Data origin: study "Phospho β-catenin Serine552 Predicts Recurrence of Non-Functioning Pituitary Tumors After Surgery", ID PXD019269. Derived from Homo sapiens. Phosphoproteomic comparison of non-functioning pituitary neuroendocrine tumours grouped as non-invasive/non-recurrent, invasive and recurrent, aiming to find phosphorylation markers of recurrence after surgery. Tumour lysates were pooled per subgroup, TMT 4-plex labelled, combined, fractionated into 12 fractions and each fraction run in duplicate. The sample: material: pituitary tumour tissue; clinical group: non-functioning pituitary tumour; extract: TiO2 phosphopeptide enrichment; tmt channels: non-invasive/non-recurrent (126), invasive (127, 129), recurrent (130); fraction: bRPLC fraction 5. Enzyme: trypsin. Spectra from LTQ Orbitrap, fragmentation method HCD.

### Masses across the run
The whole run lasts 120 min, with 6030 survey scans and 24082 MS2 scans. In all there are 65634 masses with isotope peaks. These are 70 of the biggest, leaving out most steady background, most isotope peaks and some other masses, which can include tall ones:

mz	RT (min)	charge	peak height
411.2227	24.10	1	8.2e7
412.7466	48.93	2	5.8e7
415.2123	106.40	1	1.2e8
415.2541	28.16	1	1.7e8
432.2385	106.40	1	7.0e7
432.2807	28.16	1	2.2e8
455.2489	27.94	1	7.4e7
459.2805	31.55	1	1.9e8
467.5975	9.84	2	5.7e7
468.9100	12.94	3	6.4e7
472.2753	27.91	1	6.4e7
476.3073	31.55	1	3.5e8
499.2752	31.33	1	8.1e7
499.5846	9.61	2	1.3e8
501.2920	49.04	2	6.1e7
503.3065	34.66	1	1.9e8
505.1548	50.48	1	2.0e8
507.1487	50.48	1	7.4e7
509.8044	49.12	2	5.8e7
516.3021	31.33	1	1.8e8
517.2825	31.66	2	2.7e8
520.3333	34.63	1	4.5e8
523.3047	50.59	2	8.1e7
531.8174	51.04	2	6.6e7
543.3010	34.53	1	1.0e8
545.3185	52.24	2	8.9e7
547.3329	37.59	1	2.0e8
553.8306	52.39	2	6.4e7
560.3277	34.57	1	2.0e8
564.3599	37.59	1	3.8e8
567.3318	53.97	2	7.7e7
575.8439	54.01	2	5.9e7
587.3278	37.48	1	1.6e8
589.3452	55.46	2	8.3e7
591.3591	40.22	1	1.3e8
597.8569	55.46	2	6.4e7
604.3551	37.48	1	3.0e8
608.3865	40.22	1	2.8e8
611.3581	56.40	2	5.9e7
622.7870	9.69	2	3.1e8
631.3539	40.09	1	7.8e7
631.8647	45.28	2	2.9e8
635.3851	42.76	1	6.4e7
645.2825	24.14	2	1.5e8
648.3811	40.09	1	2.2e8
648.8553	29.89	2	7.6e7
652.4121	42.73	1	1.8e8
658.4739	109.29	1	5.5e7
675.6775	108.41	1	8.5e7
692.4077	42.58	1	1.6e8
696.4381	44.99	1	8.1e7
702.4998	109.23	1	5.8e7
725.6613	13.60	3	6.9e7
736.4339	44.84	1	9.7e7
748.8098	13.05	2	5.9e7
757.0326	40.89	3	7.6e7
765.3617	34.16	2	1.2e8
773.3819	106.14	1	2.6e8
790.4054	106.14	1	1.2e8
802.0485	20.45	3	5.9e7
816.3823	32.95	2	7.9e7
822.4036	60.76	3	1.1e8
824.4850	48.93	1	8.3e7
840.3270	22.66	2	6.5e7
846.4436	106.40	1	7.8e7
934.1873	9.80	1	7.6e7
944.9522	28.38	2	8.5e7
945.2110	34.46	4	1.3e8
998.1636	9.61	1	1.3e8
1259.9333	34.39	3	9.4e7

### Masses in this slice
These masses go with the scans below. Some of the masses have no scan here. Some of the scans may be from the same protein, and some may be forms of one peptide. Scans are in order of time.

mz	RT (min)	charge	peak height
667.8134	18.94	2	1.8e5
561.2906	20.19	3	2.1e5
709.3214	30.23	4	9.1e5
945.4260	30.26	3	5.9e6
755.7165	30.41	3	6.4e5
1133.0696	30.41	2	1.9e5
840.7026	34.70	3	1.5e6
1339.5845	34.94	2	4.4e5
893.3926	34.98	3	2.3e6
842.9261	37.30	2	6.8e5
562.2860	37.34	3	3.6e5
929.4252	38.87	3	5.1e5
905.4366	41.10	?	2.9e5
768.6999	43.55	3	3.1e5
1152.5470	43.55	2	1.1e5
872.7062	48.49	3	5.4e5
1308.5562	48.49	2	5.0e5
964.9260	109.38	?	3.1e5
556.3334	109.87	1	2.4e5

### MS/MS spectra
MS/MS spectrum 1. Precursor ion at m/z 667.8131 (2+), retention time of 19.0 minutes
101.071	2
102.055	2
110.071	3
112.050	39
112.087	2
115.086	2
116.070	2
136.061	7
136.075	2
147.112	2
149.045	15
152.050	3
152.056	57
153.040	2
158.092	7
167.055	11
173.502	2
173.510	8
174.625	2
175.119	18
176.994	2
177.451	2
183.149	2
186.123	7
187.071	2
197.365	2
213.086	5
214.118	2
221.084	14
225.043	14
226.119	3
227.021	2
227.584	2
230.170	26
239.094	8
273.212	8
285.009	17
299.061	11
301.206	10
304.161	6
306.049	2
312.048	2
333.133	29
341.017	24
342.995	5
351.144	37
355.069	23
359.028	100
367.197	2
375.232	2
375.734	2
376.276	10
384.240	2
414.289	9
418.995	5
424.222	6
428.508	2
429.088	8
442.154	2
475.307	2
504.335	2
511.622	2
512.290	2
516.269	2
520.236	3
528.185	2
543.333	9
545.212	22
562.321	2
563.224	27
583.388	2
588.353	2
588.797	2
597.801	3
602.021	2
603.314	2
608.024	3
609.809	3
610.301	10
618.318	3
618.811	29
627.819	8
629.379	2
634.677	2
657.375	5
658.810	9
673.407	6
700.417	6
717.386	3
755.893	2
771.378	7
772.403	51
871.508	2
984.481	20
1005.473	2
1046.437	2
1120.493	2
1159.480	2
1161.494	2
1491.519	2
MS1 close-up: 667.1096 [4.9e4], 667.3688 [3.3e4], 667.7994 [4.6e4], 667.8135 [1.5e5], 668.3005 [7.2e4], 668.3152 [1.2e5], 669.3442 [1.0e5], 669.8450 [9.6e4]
Assignment: (tmt)-ALSSES(ph)FER
Chance of being right: 0.55
Other possibilities: something else, probability 0.45
Source protein: [Pyruvate dehydrogenase (acetyl-transferring)] kinase isozyme 3, mitochondrial (PDK3, Q15120), if the peptide is right
What each peak is: 230.17 (intact tag), 175.12 (y1), 301.21 (b1), 414.29 (b2), 658.81 (prec-H2O^2), 273.21 (a1), 158.09 (y1-NH3), 304.16 (y2), 717.39 (b5), 588.35 (b4), 112.09 (R-NH3 immonium), 102.06 (E immonium)

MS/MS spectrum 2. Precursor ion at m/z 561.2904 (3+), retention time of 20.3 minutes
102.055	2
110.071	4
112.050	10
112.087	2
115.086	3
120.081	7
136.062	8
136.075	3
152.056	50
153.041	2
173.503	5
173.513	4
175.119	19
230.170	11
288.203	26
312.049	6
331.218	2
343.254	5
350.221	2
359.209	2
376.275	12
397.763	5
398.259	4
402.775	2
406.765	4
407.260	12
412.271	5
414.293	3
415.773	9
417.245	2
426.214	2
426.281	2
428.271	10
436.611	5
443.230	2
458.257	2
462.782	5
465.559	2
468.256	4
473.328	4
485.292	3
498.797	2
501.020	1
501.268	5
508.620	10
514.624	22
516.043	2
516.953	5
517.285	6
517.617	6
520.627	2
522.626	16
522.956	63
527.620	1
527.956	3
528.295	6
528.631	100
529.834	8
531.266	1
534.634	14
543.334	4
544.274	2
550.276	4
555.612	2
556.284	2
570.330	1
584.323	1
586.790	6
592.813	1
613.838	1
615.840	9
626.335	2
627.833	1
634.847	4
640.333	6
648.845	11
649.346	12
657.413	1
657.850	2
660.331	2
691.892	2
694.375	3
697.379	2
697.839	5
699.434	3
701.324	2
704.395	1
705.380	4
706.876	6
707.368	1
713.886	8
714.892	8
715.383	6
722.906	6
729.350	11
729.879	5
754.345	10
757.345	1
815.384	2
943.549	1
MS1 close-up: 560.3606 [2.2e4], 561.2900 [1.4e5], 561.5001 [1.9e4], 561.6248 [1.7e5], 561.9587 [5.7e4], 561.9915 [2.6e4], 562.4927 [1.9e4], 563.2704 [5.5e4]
Assignment: (tmt)-EALRRS(ph)NEELR
Chance of being right: 0.99
Other possibilities: none
Source protein: Rootletin (CROCC, Q5TZA2)
What each peak is: 528.63 (prec-H3PO4^3), 288.20 (y2), 175.12 (y1), 649.35 (b9-H3PO4^2 isotope), 729.35 (y6-H3PO4), 230.17 (intact tag), 648.85 (b9-H3PO4^2), 428.27 (b5^2), 697.84 (b9^2), 462.78 (b6-H3PO4^2), 543.33 (b3), 699.43 (b4), 112.09 (R-NH3 immonium), 660.33 (y5), 417.25 (y3), 555.61 (prec-NH3^3), 102.06 (E immonium), 359.21 (b1), 331.22 (a1), 350.22 (b4^2), 443.23 (y7-H3PO4^2), 584.32 (b8-H3PO4^2)

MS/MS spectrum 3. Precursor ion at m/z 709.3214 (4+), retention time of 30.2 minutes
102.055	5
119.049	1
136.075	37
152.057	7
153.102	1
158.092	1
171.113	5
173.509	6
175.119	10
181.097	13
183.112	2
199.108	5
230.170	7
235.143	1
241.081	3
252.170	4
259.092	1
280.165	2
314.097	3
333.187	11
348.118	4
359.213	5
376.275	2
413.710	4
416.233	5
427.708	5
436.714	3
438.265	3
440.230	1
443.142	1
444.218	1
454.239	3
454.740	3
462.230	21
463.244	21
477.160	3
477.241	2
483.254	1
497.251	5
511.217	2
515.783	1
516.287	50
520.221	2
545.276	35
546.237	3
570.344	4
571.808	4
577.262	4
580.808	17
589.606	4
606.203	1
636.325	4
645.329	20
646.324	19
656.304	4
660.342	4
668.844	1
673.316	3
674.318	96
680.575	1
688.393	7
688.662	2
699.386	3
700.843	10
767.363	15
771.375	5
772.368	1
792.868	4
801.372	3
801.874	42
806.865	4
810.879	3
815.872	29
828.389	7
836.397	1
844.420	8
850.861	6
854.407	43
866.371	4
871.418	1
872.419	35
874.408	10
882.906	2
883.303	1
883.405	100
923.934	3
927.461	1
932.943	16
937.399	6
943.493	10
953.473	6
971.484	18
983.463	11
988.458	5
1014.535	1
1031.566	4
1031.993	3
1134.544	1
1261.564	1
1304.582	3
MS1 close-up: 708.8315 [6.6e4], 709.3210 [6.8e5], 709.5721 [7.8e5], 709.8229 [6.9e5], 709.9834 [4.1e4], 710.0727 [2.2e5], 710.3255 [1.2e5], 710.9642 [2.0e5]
Assignment: (tmt)-EGEEPTVYS(ph)DEEEPK(tmt)DESAR
Chance of being right: 0.99
Other possibilities: none
Source protein: Membrane-associated progesterone receptor component 1 (PGRMC1, O00264)
What each peak is: 883.41 (y13-H3PO4^2), 674.32 (b4), 516.29 (y7^2), 854.41 (b6-H2O), 801.87 (y12-H3PO4^2), 136.08 (Y immonium), 545.28 (b3), 872.42 (b6), 462.23 (y4), 645.33 (y9^2), 646.32 (a4), 971.48 (b7), 580.81 (y8^2), 932.94 (y14-H3PO4^2), 767.36 (y11^2), 181.10 (PT-H2O internal), 333.19 (y3), 983.46 (y15-H3PO4^2), 700.84 (y10-H2O^2), 175.12 (y1), 943.49 (a7), 844.42 (a6), 230.17 (intact tag), 953.47 (b7-H2O), 850.86 (y12^2), 359.21 (b1), 171.11 (PT-CO internal), 416.23 (b2), 102.06 (E immonium), 771.38 (b5), 199.11 (PT internal), 577.26 (y5), 1031.57 (y7), 656.30 (b4-H2O), 571.81 (y8-H2O^2), 570.34 (PK(tmt)D internal), 636.33 (y9-H2O^2), 241.08 (EE-H2O internal), 1031.99 (y16-H3PO4^2), 699.39 (EPK(tmt)D internal), 259.09 (EE internal), 158.09 (y1-NH3), 444.22 (y4-H2O), 1134.54 (b8), 1014.54 (y7-NH3)

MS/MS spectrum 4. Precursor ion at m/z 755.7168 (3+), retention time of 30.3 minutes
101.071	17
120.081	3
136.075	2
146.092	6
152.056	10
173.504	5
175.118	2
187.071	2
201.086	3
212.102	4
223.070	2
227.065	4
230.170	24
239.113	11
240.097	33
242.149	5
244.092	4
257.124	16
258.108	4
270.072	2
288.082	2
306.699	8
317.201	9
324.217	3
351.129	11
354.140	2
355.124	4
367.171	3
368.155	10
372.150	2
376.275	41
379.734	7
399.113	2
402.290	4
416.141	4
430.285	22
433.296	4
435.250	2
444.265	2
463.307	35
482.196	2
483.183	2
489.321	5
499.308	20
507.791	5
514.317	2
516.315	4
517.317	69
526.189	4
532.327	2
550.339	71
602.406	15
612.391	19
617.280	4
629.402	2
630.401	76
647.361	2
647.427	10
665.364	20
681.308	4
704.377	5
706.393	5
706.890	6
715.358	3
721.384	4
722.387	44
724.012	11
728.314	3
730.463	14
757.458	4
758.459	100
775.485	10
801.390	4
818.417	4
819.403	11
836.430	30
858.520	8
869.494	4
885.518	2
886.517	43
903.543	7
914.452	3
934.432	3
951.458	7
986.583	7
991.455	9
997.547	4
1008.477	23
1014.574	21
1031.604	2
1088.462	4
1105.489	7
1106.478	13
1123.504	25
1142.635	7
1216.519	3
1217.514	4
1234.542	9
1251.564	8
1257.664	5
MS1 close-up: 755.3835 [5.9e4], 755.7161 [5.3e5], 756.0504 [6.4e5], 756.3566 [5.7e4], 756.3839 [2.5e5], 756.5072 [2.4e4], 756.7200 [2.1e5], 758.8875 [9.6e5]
Assignment: (tmt)-SLSLQQQQDGDNGDSSK(tmt)
Chance of being right: 0.99
Other possibilities: none
Source protein: Ubiquitin carboxyl-terminal hydrolase 47 (USP47, Q96K76)
What each peak is: 758.46 (b5), 630.40 (b4), 550.34 (y3), 517.32 (b3), 722.39 (y5), 886.52 (b6), 376.28 (y1), 463.31 (y2), 836.43 (y6), 1123.50 (y9), 230.17 (intact tag), 1008.48 (y8), 430.29 (b2), 1014.57 (b7), 665.36 (y4), 499.31 (b3-H2O), 612.39 (b4-H2O), 101.07 (Q immonium), 257.12 (QQ internal), 602.41 (a4), 730.46 (a5), 1106.48 (y9-NH3), 819.40 (y6-NH3), 317.20 (b1), 1234.54 (y10-NH3), 991.46 (y8-NH3), 858.52 (a6), 1251.56 (y10), 951.46 (y7), 1142.64 (b8), 1105.49 (y9-H2O), 986.58 (a7), 242.15 (LQ internal), 489.32 (a3), 704.38 (y5-H2O), 1257.66 (b9), 681.31 (y11-H2O^2), 402.29 (a2), 869.49 (b6-NH3), 997.55 (b7-NH3), 818.42 (y6-H2O), 617.28 (y10-H2O^2), 416.14 (QDGD internal), 244.09 (QD internal), 934.43 (y7-NH3), 532.33 (y3-H2O), 288.08 (DGD internal), 372.15 (QQD internal)

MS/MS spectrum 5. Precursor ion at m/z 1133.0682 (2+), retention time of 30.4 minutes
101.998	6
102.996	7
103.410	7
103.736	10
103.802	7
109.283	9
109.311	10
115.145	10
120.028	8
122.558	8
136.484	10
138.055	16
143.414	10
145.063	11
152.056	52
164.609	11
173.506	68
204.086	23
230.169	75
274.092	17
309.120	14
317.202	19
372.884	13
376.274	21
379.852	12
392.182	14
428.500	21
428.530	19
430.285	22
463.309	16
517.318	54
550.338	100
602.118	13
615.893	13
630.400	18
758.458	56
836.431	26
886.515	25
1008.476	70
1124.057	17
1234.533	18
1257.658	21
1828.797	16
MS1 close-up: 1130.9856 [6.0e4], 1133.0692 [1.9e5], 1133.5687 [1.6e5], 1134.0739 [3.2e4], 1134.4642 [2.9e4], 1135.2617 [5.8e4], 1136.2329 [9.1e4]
Same neutral mass as scan 4, at another charge and at about the same time. Shared peaks include scan 4's b5, b6, b9, y1, y2, y3, y6 and y8.
Assignment: (tmt)-SLSLQQQQDGDNGDSSK(tmt)
Chance of being right: 0.99
Other possibilities: none
Source protein: Ubiquitin carboxyl-terminal hydrolase 47 (USP47, Q96K76)
What each peak is: 550.34 (y3), 230.17 (intact tag), 1008.48 (y8), 758.46 (b5), 517.32 (b3), 836.43 (y6), 886.52 (b6), 430.29 (b2), 1257.66 (b9), 376.27 (y1), 317.20 (b1), 630.40 (b4), 1234.53 (y10-NH3), 1124.06 (prec-H2O^2), 463.31 (y2)

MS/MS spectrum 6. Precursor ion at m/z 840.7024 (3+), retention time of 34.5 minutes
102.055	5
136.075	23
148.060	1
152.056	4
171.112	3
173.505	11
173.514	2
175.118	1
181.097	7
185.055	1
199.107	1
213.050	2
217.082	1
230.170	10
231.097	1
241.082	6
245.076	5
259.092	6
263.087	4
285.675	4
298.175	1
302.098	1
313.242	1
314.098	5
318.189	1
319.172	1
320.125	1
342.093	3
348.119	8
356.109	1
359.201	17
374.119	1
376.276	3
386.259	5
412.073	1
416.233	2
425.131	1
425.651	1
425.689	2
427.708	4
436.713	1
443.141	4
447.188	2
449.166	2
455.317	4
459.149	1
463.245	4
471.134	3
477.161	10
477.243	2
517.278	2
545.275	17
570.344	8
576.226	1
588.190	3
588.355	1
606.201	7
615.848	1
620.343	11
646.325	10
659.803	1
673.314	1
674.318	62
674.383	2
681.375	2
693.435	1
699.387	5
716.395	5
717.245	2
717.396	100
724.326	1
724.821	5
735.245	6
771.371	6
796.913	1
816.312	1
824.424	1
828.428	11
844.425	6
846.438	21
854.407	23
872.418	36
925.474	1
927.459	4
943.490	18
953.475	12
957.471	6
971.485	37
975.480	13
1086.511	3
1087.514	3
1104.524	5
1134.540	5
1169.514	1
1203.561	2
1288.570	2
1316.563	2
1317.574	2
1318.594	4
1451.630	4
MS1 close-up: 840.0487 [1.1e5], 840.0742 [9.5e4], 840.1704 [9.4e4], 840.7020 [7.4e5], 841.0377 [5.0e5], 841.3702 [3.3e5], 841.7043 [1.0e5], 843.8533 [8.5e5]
Compared with scan 3, the neutral mass is about 314.17 Da lighter. Shared peaks include that scan's b2, b3, b4, b5, b6, b7 and b8. Moved by the same mass, divided by the ion's charge: scan 3's y4 to 148.06 (y1 here), y5 to 263.09 (y2 here), y7 to 717.40 (y4 here), y7^2 to 359.20 (y4^2 here).
Assignment: (tmt)-EGEEPTVYS(ph)DEEEPK(tmt)DE
Chance of being right: 0.99
Other possibilities: none
Source protein: Membrane-associated progesterone receptor component 1 (PGRMC1, O00264)
What each peak is: 717.40 (y4), 674.32 (b4), 971.49 (b7), 872.42 (b6), 136.08 (Y immonium), 854.41 (b6-H2O), 846.44 (y5), 943.49 (a7), 545.28 (b3), 359.20 (y4^2), 975.48 (y6), 953.48 (b7-H2O), 828.43 (y5-H2O), 620.34 (y3), 646.33 (a4), 230.17 (intact tag), 570.34 (PK(tmt)D internal), 181.10 (PT-H2O internal), 241.08 (EE-H2O internal), 844.43 (a6), 771.37 (b5), 957.47 (y6-H2O), 259.09 (EE internal), 1134.54 (b8), 699.39 (y4-H2O), 1104.52 (y7), 102.06 (E immonium), 245.08 (y2-H2O), 455.32 (PK(tmt) internal), 1451.63 (y10-H3PO4), 1318.59 (b10-H3PO4), 263.09 (y2), 171.11 (PT-CO internal), 1087.51 (y7-H2O isotope), 1086.51 (y7-H2O), 1203.56 (b9-H3PO4), 517.28 (a3), 1288.57 (y9-H3PO4), 416.23 (b2), 231.10 (EE-CO internal), 148.06 (y1), 199.11 (PT internal), 412.07 (S(ph)DE internal), 374.12 (DEE internal), 298.18 (PTV internal), 356.11 (DEE-H2O internal)

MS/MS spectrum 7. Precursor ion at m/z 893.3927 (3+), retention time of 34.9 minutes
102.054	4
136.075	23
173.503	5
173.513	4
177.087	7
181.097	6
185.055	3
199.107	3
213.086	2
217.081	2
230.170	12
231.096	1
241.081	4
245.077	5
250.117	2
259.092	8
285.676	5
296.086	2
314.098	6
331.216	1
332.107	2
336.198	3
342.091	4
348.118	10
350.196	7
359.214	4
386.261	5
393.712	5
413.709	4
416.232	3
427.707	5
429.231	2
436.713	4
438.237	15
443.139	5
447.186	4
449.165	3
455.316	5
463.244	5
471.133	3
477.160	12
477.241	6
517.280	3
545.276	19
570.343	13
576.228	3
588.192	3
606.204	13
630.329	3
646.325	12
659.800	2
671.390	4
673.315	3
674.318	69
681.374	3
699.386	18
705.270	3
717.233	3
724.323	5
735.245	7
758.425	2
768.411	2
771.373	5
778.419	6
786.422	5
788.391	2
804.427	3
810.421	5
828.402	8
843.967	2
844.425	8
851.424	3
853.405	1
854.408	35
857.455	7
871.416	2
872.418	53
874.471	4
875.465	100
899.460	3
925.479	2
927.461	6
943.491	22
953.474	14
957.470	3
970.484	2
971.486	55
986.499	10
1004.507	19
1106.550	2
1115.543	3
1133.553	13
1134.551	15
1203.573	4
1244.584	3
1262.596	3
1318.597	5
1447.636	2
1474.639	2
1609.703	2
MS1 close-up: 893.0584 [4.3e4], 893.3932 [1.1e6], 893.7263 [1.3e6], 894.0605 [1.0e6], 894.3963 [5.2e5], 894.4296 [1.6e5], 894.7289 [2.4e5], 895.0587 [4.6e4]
Relative to scan 3, this peptide measures about 156.10 Da lighter. Recurring here: that scan's b1, b2, b3, b4, b5, b6, b7 and b8. Shifted by that mass, divided by the ion's charge: that scan's y3 to 177.09 (y2 here), y7 to 875.47 (y6 here), y7^2 to 438.24 (y6^2 here).
Assignment: (tmt)-EGEEPTVYS(ph)DEEEPK(tmt)DESA
Chance of being right: 0.99
Other possibilities: none
Source protein: Membrane-associated progesterone receptor component 1 (PGRMC1, O00264)
What each peak is: 875.47 (y6), 674.32 (b4), 971.49 (b7), 872.42 (b6), 854.41 (b6-H2O), 136.08 (Y immonium), 943.49 (a7), 1004.51 (y7), 545.28 (b3), 699.39 (EPK(tmt)D internal), 1134.55 (b8), 438.24 (y6^2), 953.47 (b7-H2O), 570.34 (PK(tmt)D internal), 1133.55 (y8), 646.33 (a4), 230.17 (intact tag), 986.50 (y7-H2O), 844.43 (a6), 259.09 (EE internal), 857.46 (y6-H2O), 177.09 (y2), 181.10 (PT-H2O internal), 314.10 (DES-H2O internal), 778.42 (y5), 771.37 (b5), 245.08 (DE internal), 786.42 (PK(tmt)DES internal), 1318.60 (b10-H3PO4), 455.32 (PK(tmt) internal), 241.08 (EE-H2O internal), 1203.57 (b9-H3PO4), 102.05 (E immonium), 359.21 (b1), 517.28 (a3), 416.23 (b2), 1115.54 (y8-H2O), 1262.60 (y9), 1244.58 (y9-H2O), 199.11 (PT internal), 1447.64 (b11-H3PO4), 1106.55 (a8), 217.08 (ES internal), 1609.70 (y12-H3PO4), 332.11 (DES internal), 429.23 (y6-H2O^2), 331.22 (a1), 231.10 (EE-CO internal)

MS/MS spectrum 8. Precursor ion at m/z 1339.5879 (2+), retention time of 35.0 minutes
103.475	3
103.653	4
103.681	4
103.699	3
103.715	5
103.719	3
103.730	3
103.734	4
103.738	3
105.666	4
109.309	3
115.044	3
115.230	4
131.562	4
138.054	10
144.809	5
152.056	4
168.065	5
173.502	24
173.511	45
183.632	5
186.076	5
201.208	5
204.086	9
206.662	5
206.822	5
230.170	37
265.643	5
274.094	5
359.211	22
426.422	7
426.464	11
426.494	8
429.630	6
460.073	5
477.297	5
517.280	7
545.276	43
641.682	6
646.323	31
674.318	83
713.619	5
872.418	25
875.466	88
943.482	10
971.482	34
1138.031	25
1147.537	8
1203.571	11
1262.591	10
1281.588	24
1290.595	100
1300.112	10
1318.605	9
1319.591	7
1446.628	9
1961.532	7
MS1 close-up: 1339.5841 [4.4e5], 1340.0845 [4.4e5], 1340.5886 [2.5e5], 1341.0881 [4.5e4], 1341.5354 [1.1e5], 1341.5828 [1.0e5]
Same neutral mass as scan 7, in a different charge state and at about the same time. The peaks in common include that scan's b1, b3, b4, b6, b7, y6 and y9.
Assignment: (tmt)-EGEEPTVYS(ph)DEEEPK(tmt)DESA
Chance of being right: 0.80
Other possibilities: something else, probability 0.20
Source protein: Membrane-associated progesterone receptor component 1 (PGRMC1, O00264), if the peptide is right
What each peak is: 1290.60 (prec-H3PO4^2), 875.47 (y6), 674.32 (b4), 545.28 (b3), 230.17 (intact tag), 971.48 (b7), 646.32 (a4), 872.42 (b6), 1138.03 (b16-H3PO4^2), 359.21 (b1), 1203.57 (b9-H3PO4), 1262.59 (y9), 1318.61 (b10-H3PO4), 1446.63 (y11-H3PO4), 517.28 (a3)

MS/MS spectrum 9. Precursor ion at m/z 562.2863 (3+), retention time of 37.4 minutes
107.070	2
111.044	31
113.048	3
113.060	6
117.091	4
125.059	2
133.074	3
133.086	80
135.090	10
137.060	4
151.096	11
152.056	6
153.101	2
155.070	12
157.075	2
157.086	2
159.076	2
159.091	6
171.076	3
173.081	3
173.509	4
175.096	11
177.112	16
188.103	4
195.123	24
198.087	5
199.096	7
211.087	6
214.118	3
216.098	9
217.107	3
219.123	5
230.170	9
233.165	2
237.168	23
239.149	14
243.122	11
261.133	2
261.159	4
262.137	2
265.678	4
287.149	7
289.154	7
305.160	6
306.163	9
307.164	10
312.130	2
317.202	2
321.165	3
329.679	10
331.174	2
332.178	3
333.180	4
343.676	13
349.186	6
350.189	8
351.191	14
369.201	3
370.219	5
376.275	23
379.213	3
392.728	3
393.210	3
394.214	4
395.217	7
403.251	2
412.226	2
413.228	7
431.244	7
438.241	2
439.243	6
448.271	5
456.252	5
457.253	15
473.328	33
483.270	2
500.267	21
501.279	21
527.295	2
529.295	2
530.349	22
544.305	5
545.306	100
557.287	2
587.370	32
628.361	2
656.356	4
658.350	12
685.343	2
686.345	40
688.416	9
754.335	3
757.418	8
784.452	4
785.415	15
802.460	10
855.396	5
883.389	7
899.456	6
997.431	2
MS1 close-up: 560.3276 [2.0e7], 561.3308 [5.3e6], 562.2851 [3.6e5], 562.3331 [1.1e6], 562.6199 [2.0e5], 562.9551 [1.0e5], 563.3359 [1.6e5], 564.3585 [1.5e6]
Assignment: (tmt)-SNS(ph)WVNTGGPK(tmt)
Chance of being right: 0.99
Other possibilities: none
Source protein: Dedicator of cytokinesis protein 7 (DOCK7, Q96N67)
What each peak is: 686.35 (b4-H3PO4), 473.33 (y2), 587.37 (y4), 237.17 (y2^2), 376.28 (y1), 530.35 (y3), 500.27 (b3-H3PO4), 785.42 (b5-H3PO4), 802.46 (y6), 230.17 (intact tag), 688.42 (y5), 216.10 (TGG internal), 883.39 (b5), 431.24 (b2), 159.09 (W immonium), 899.46 (b6-H3PO4), 855.40 (a5), 544.31 (y8^2), 198.09 (TGG-H2O internal), 265.68 (y3^2), 784.45 (y6-H2O), 392.73 (y6-H2O^2), 317.20 (b1), 997.43 (b6), 403.25 (a2)

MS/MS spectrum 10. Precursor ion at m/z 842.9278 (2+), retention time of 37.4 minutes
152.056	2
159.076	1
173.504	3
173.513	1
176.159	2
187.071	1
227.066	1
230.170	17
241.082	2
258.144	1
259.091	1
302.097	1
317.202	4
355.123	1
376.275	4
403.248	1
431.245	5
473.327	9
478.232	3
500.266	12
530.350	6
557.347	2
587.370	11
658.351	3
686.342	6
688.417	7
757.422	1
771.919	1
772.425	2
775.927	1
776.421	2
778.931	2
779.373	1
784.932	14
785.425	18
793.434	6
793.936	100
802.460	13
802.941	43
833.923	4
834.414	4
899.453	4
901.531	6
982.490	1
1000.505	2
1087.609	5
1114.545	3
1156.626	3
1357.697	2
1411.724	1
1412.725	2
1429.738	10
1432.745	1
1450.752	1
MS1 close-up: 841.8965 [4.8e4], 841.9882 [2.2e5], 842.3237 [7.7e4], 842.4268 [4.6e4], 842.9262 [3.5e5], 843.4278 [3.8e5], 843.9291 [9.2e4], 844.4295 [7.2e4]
The same neutral mass as scan 9, in a different charge state and at about the same time. Shared peaks include that scan's b1, b2, y1, y2, y3, y4, y5 and y6.
Assignment: (tmt)-SNS(ph)WVNTGGPK(tmt)
Chance of being right: 0.99
Other possibilities: none
Source protein: Dedicator of cytokinesis protein 7 (DOCK7, Q96N67)
What each peak is: 793.94 (prec-H3PO4^2), 230.17 (intact tag), 802.46 (y6), 500.27 (b3-H3PO4), 587.37 (y4), 473.33 (y2), 688.42 (y5), 530.35 (y3), 686.34 (b4-H3PO4), 901.53 (y7), 431.25 (b2), 1087.61 (y8), 317.20 (b1), 899.45 (b6-H3PO4), 376.28 (y1), 834.41 (prec-NH3^2), 833.92 (prec-H2O^2), 1114.55 (b9-H3PO4), 1156.63 (y9-H3PO4), 1000.51 (b7-H3PO4), 159.08 (TG internal), 403.25 (a2)

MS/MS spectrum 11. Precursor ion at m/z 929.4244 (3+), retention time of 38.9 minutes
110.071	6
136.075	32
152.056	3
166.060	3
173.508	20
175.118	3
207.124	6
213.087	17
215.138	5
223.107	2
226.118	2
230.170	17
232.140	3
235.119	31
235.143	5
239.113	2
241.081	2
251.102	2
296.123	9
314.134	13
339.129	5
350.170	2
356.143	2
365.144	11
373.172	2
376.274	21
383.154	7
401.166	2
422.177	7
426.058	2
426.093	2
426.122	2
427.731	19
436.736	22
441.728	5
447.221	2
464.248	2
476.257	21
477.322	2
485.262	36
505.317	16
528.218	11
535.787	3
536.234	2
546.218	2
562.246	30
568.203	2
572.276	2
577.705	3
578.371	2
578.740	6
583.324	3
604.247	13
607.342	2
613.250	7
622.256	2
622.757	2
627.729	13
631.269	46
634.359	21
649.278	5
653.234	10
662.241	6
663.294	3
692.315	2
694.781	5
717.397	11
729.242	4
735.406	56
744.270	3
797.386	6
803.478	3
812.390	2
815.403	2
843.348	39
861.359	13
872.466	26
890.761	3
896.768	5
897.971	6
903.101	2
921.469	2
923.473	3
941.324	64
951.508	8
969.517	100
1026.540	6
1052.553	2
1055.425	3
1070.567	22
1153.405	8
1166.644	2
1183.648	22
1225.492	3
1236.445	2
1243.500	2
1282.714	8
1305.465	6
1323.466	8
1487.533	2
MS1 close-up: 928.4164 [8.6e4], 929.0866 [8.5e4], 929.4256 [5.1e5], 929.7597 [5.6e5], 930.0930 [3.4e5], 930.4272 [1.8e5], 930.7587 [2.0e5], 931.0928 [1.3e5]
Assignment: (tmt)-GC(cam)DS(ph)PDPDTSYVLTPHTEEK(tmt)
Chance of being right: 0.99
Other possibilities: none
Source protein: Myocyte-specific enhancer factor 2A (MEF2A, Q02078)
What each peak is: 969.52 (y6), 941.32 (b6), 735.41 (y4), 631.27 (b4-H3PO4), 843.35 (b6-H3PO4), 485.26 (y6^2), 136.08 (Y immonium), 235.12 (PH internal), 562.25 (b3), 872.47 (y5), 436.74 (y5^2), 1183.65 (y8), 1070.57 (y7), 634.36 (y3), 376.27 (y1), 476.26 (y6-H2O^2), 427.73 (y5-H2O^2), 213.09 (PD internal), 230.17 (intact tag), 505.32 (y2), 314.13 (PDT internal), 717.40 (y4-H2O), 296.12 (PDT-H2O internal), 1153.41 (b8), 1282.71 (y9), 1323.47 (b10-H2O), 951.51 (y6-H2O), 207.12 (PH-CO internal), 110.07 (H immonium), 896.77 (prec-H3PO4^3), 215.14 (LT internal), 729.24 (b4), 663.29 (PDTSYV internal), 1055.43 (b8-H3PO4), 535.79 (y7^2), 923.47 (y14^2), 583.32 (y8-H2O^2), 251.10 (SY internal), 350.17 (SYV internal), 239.11 (HT internal), 447.22 (b2), 1236.45 (b9-H2O), 401.17 (PDTS internal), 1052.55 (y7-H2O), 223.11 (SY-CO internal), 1243.50 (b10-H3PO4)

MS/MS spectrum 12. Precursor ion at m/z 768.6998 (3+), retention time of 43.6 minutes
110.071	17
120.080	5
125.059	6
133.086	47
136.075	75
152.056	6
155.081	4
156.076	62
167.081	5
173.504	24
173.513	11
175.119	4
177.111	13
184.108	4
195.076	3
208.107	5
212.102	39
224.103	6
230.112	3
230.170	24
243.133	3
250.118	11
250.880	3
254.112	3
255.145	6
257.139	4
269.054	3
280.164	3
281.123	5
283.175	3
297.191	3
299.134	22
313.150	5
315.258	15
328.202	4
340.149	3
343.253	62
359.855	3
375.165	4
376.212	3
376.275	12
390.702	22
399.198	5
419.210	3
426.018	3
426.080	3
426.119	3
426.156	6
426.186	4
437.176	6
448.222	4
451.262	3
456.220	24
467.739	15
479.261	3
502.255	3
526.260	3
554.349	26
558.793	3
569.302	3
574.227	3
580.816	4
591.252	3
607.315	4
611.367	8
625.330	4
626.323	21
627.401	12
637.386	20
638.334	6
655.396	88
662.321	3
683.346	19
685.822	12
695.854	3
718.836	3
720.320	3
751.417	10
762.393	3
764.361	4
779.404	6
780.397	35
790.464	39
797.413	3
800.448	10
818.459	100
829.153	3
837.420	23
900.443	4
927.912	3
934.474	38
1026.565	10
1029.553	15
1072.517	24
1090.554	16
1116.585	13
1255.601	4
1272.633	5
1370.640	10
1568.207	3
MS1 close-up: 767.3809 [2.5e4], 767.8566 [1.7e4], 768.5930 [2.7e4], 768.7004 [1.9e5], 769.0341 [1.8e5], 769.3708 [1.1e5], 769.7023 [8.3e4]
Assignment: (tmt)-LPNTYPNSSS(ph)PGPGGLGGSVH
Chance of being right: 0.85
Other possibilities: (tmt)-LPNTYPNSS(ph)SPGPGGLGGSVH, probability 0.10
Too few site-determining ions to place the modification firmly.
Source protein: Dedicator of cytokinesis protein 7 (DOCK7, Q96N67)
What each peak is (best match): 818.46 (b5), 655.40 (b4), 136.08 (Y immonium), 343.25 (b1), 156.08 (y1), 790.46 (a5), 212.10 (PN internal), 934.47 (y11), 780.40 (y9), 554.35 (b3), 230.17 (intact tag), 456.22 (y5), 837.42 (y10), 299.13 (PNS internal), 390.70 (y9^2), 626.32 (y7), 637.39 (b4-H2O), 683.35 (y8), 110.07 (H immonium), 315.26 (a1), 467.74 (y11^2), 1029.55 (b7), 1116.59 (b8), 627.40 (a4), 800.45 (b5-H2O), 255.15 (y2), 1272.63 (b10-H3PO4), 313.15 (PNT internal), 399.20 (y4), 281.12 (PNS-H2O internal), 184.11 (PN-CO internal), 155.08 (PG internal), 375.17 (YPN internal), 762.39 (y9-H2O), 479.26 (PGPGGL internal), 569.30 (y6), 502.26 (y12-H3PO4^2), 419.21 (y10^2)

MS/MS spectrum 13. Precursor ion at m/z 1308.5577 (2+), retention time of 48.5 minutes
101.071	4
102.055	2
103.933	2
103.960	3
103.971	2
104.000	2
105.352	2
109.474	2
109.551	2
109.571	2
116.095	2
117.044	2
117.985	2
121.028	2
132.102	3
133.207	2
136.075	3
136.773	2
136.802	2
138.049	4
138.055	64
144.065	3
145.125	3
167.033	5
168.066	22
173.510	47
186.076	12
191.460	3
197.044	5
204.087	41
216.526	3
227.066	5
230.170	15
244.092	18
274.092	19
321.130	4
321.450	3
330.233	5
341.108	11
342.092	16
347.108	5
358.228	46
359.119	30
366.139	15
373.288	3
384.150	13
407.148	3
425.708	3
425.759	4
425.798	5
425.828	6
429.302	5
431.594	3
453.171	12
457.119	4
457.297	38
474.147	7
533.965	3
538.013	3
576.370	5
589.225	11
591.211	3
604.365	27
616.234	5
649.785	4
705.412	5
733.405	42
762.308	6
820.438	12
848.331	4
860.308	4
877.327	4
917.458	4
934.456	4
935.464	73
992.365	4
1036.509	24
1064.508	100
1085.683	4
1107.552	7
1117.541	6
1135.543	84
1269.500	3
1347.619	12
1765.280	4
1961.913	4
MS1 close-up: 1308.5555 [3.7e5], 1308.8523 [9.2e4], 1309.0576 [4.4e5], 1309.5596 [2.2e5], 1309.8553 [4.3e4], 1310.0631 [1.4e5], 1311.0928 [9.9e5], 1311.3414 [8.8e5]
Assignment: (tmt)-QVFESDEAPDGNSYQDDQDDL
Chance of being right: 0.99
Other possibilities: none
Source protein: Dedicator of cytokinesis protein 7 (DOCK7, Q96N67)
What each peak is: 1064.51 (b7), 1135.54 (b8), 935.46 (b6), 358.23 (b1), 733.41 (b4), 457.30 (b2), 359.12 (QDD internal), 604.37 (b3), 1036.51 (a7), 244.09 (QD internal), 230.17 (intact tag), 384.15 (PDGN internal), 820.44 (b5), 1347.62 (b10), 474.15 (DDQD internal), 1107.55 (a8), 1117.54 (b8-H2O), 705.41 (a4), 330.23 (a1), 429.30 (a2), 576.37 (a3), 848.33 (y7), 917.46 (b6-H2O), 101.07 (Q immonium), 132.10 (y1), 136.08 (Y immonium), 102.06 (E immonium)

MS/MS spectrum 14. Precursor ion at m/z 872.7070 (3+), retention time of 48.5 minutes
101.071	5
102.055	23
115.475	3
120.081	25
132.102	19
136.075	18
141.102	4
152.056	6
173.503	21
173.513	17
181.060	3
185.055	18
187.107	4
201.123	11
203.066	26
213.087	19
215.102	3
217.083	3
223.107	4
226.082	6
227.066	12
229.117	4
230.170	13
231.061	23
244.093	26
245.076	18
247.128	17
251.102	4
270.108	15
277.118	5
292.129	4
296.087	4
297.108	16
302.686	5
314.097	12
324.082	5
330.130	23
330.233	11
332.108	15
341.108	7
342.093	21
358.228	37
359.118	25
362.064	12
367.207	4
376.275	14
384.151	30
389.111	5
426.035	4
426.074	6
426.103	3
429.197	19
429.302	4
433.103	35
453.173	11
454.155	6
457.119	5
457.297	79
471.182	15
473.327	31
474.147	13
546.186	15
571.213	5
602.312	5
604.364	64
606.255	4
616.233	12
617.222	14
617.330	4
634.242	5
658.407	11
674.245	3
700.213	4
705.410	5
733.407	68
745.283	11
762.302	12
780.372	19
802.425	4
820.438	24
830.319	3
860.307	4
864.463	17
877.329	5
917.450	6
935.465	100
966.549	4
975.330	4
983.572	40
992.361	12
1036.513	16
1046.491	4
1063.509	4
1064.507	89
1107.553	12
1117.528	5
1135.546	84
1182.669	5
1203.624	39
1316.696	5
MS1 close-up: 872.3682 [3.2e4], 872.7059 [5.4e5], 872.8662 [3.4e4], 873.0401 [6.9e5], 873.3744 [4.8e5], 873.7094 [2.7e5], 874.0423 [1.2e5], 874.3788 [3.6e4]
The same neutral mass as scan 13, at another charge and at about the same time. Recurring here: scan 13's b2, b3, b4, b5, b6, b7, b8 and y1.
Assignment: (tmt)-QVFESDEAPDGNSYQDDQDDL
Chance of being right: 0.99
Other possibilities: none
Source protein: Dedicator of cytokinesis protein 7 (DOCK7, Q96N67)
What each peak is: 935.47 (b6), 1064.51 (b7), 1135.55 (b8), 457.30 (b2), 733.41 (b4), 604.36 (b3), 358.23 (b1), 384.15 (PDGN internal), 203.07 (SD internal), 244.09 (QD internal), 120.08 (F immonium), 359.12 (QDD internal), 820.44 (b5), 102.06 (E immonium), 231.06 (DD internal), 213.09 (PD internal), 132.10 (y1), 185.06 (SD-H2O internal), 245.08 (DE internal), 136.08 (Y immonium), 247.13 (y2), 1036.51 (a7), 471.18 (PDGNS internal), 332.11 (ESD internal), 270.11 (PDG internal), 230.17 (intact tag), 474.15 (DDQD internal), 227.07 (DE-H2O internal), 314.10 (ESD-H2O internal), 1107.55 (a8), 330.23 (a1), 917.45 (b6-H2O), 1117.53 (b8-H2O), 705.41 (a4), 101.07 (Q immonium), 277.12 (FE internal), 634.24 (PDGNSY internal), 229.12 (y2-H2O), 429.30 (a2), 223.11 (SY-CO internal), 1046.49 (b7-H2O), 292.13 (YQ internal), 802.43 (b5-H2O), 251.10 (SY internal), 217.08 (ES internal), 830.32 (y7-H2O)

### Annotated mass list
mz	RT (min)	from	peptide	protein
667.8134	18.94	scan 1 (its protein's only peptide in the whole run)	(tmt)-ALSSES(ph)FER (uncertain)	PDK3, if the peptide is right (rests on one peptide)
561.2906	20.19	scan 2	(tmt)-EALRRS(ph)NEELR	CROCC
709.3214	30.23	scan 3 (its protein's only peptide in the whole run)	(tmt)-EGEEPTVYS(ph)DEEEPK(tmt)DESAR	PGRMC1 (rests on one peptide)
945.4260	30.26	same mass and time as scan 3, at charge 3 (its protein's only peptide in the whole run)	(tmt)-EGEEPTVYS(ph)DEEEPK(tmt)DESAR	PGRMC1 (rests on one peptide)
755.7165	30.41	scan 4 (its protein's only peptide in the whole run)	(tmt)-SLSLQQQQDGDNGDSSK(tmt)	USP47 (rests on one peptide)
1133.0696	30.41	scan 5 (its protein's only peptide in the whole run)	(tmt)-SLSLQQQQDGDNGDSSK(tmt)	USP47 (rests on one peptide)
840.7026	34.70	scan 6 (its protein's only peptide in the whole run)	(tmt)-EGEEPTVYS(ph)DEEEPK(tmt)DE	PGRMC1 (rests on one peptide)
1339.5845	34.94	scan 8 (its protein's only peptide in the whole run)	(tmt)-EGEEPTVYS(ph)DEEEPK(tmt)DESA (uncertain)	PGRMC1, if the peptide is right (rests on one peptide)
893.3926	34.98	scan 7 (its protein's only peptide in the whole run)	(tmt)-EGEEPTVYS(ph)DEEEPK(tmt)DESA	PGRMC1 (rests on one peptide)
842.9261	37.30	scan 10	(tmt)-SNS(ph)WVNTGGPK(tmt)	DOCK7
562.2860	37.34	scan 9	(tmt)-SNS(ph)WVNTGGPK(tmt)	DOCK7
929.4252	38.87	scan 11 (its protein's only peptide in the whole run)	(tmt)-GC(cam)DS(ph)PDPDTSYVLTPHTEEK(tmt)	MEF2A (rests on one peptide)
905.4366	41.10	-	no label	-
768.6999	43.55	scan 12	(tmt)-LPNTYPNSSS(ph)PGPGGLGGSVH (site uncertain)	DOCK7
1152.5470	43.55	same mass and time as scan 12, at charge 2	(tmt)-LPNTYPNSSS(ph)PGPGGLGGSVH (site uncertain)	DOCK7
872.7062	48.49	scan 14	(tmt)-QVFESDEAPDGNSYQDDQDDL	DOCK7
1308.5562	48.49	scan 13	(tmt)-QVFESDEAPDGNSYQDDQDDL	DOCK7
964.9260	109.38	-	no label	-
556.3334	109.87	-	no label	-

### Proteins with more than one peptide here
- Scans 3, 6 and 7: 3 peptides of Membrane-associated progesterone receptor component 1 (PGRMC1, O00264). These scans cover residues 173-192 of its 195 residues. Scan 8 may belong here too.
- Scans 9, 10, 12, 13 and 14: 3 peptides of Dedicator of cytokinesis protein 7 (DOCK7, Q96N67). These scans cover residues 156-176, 855-875 and 927-937 of its 2140 residues.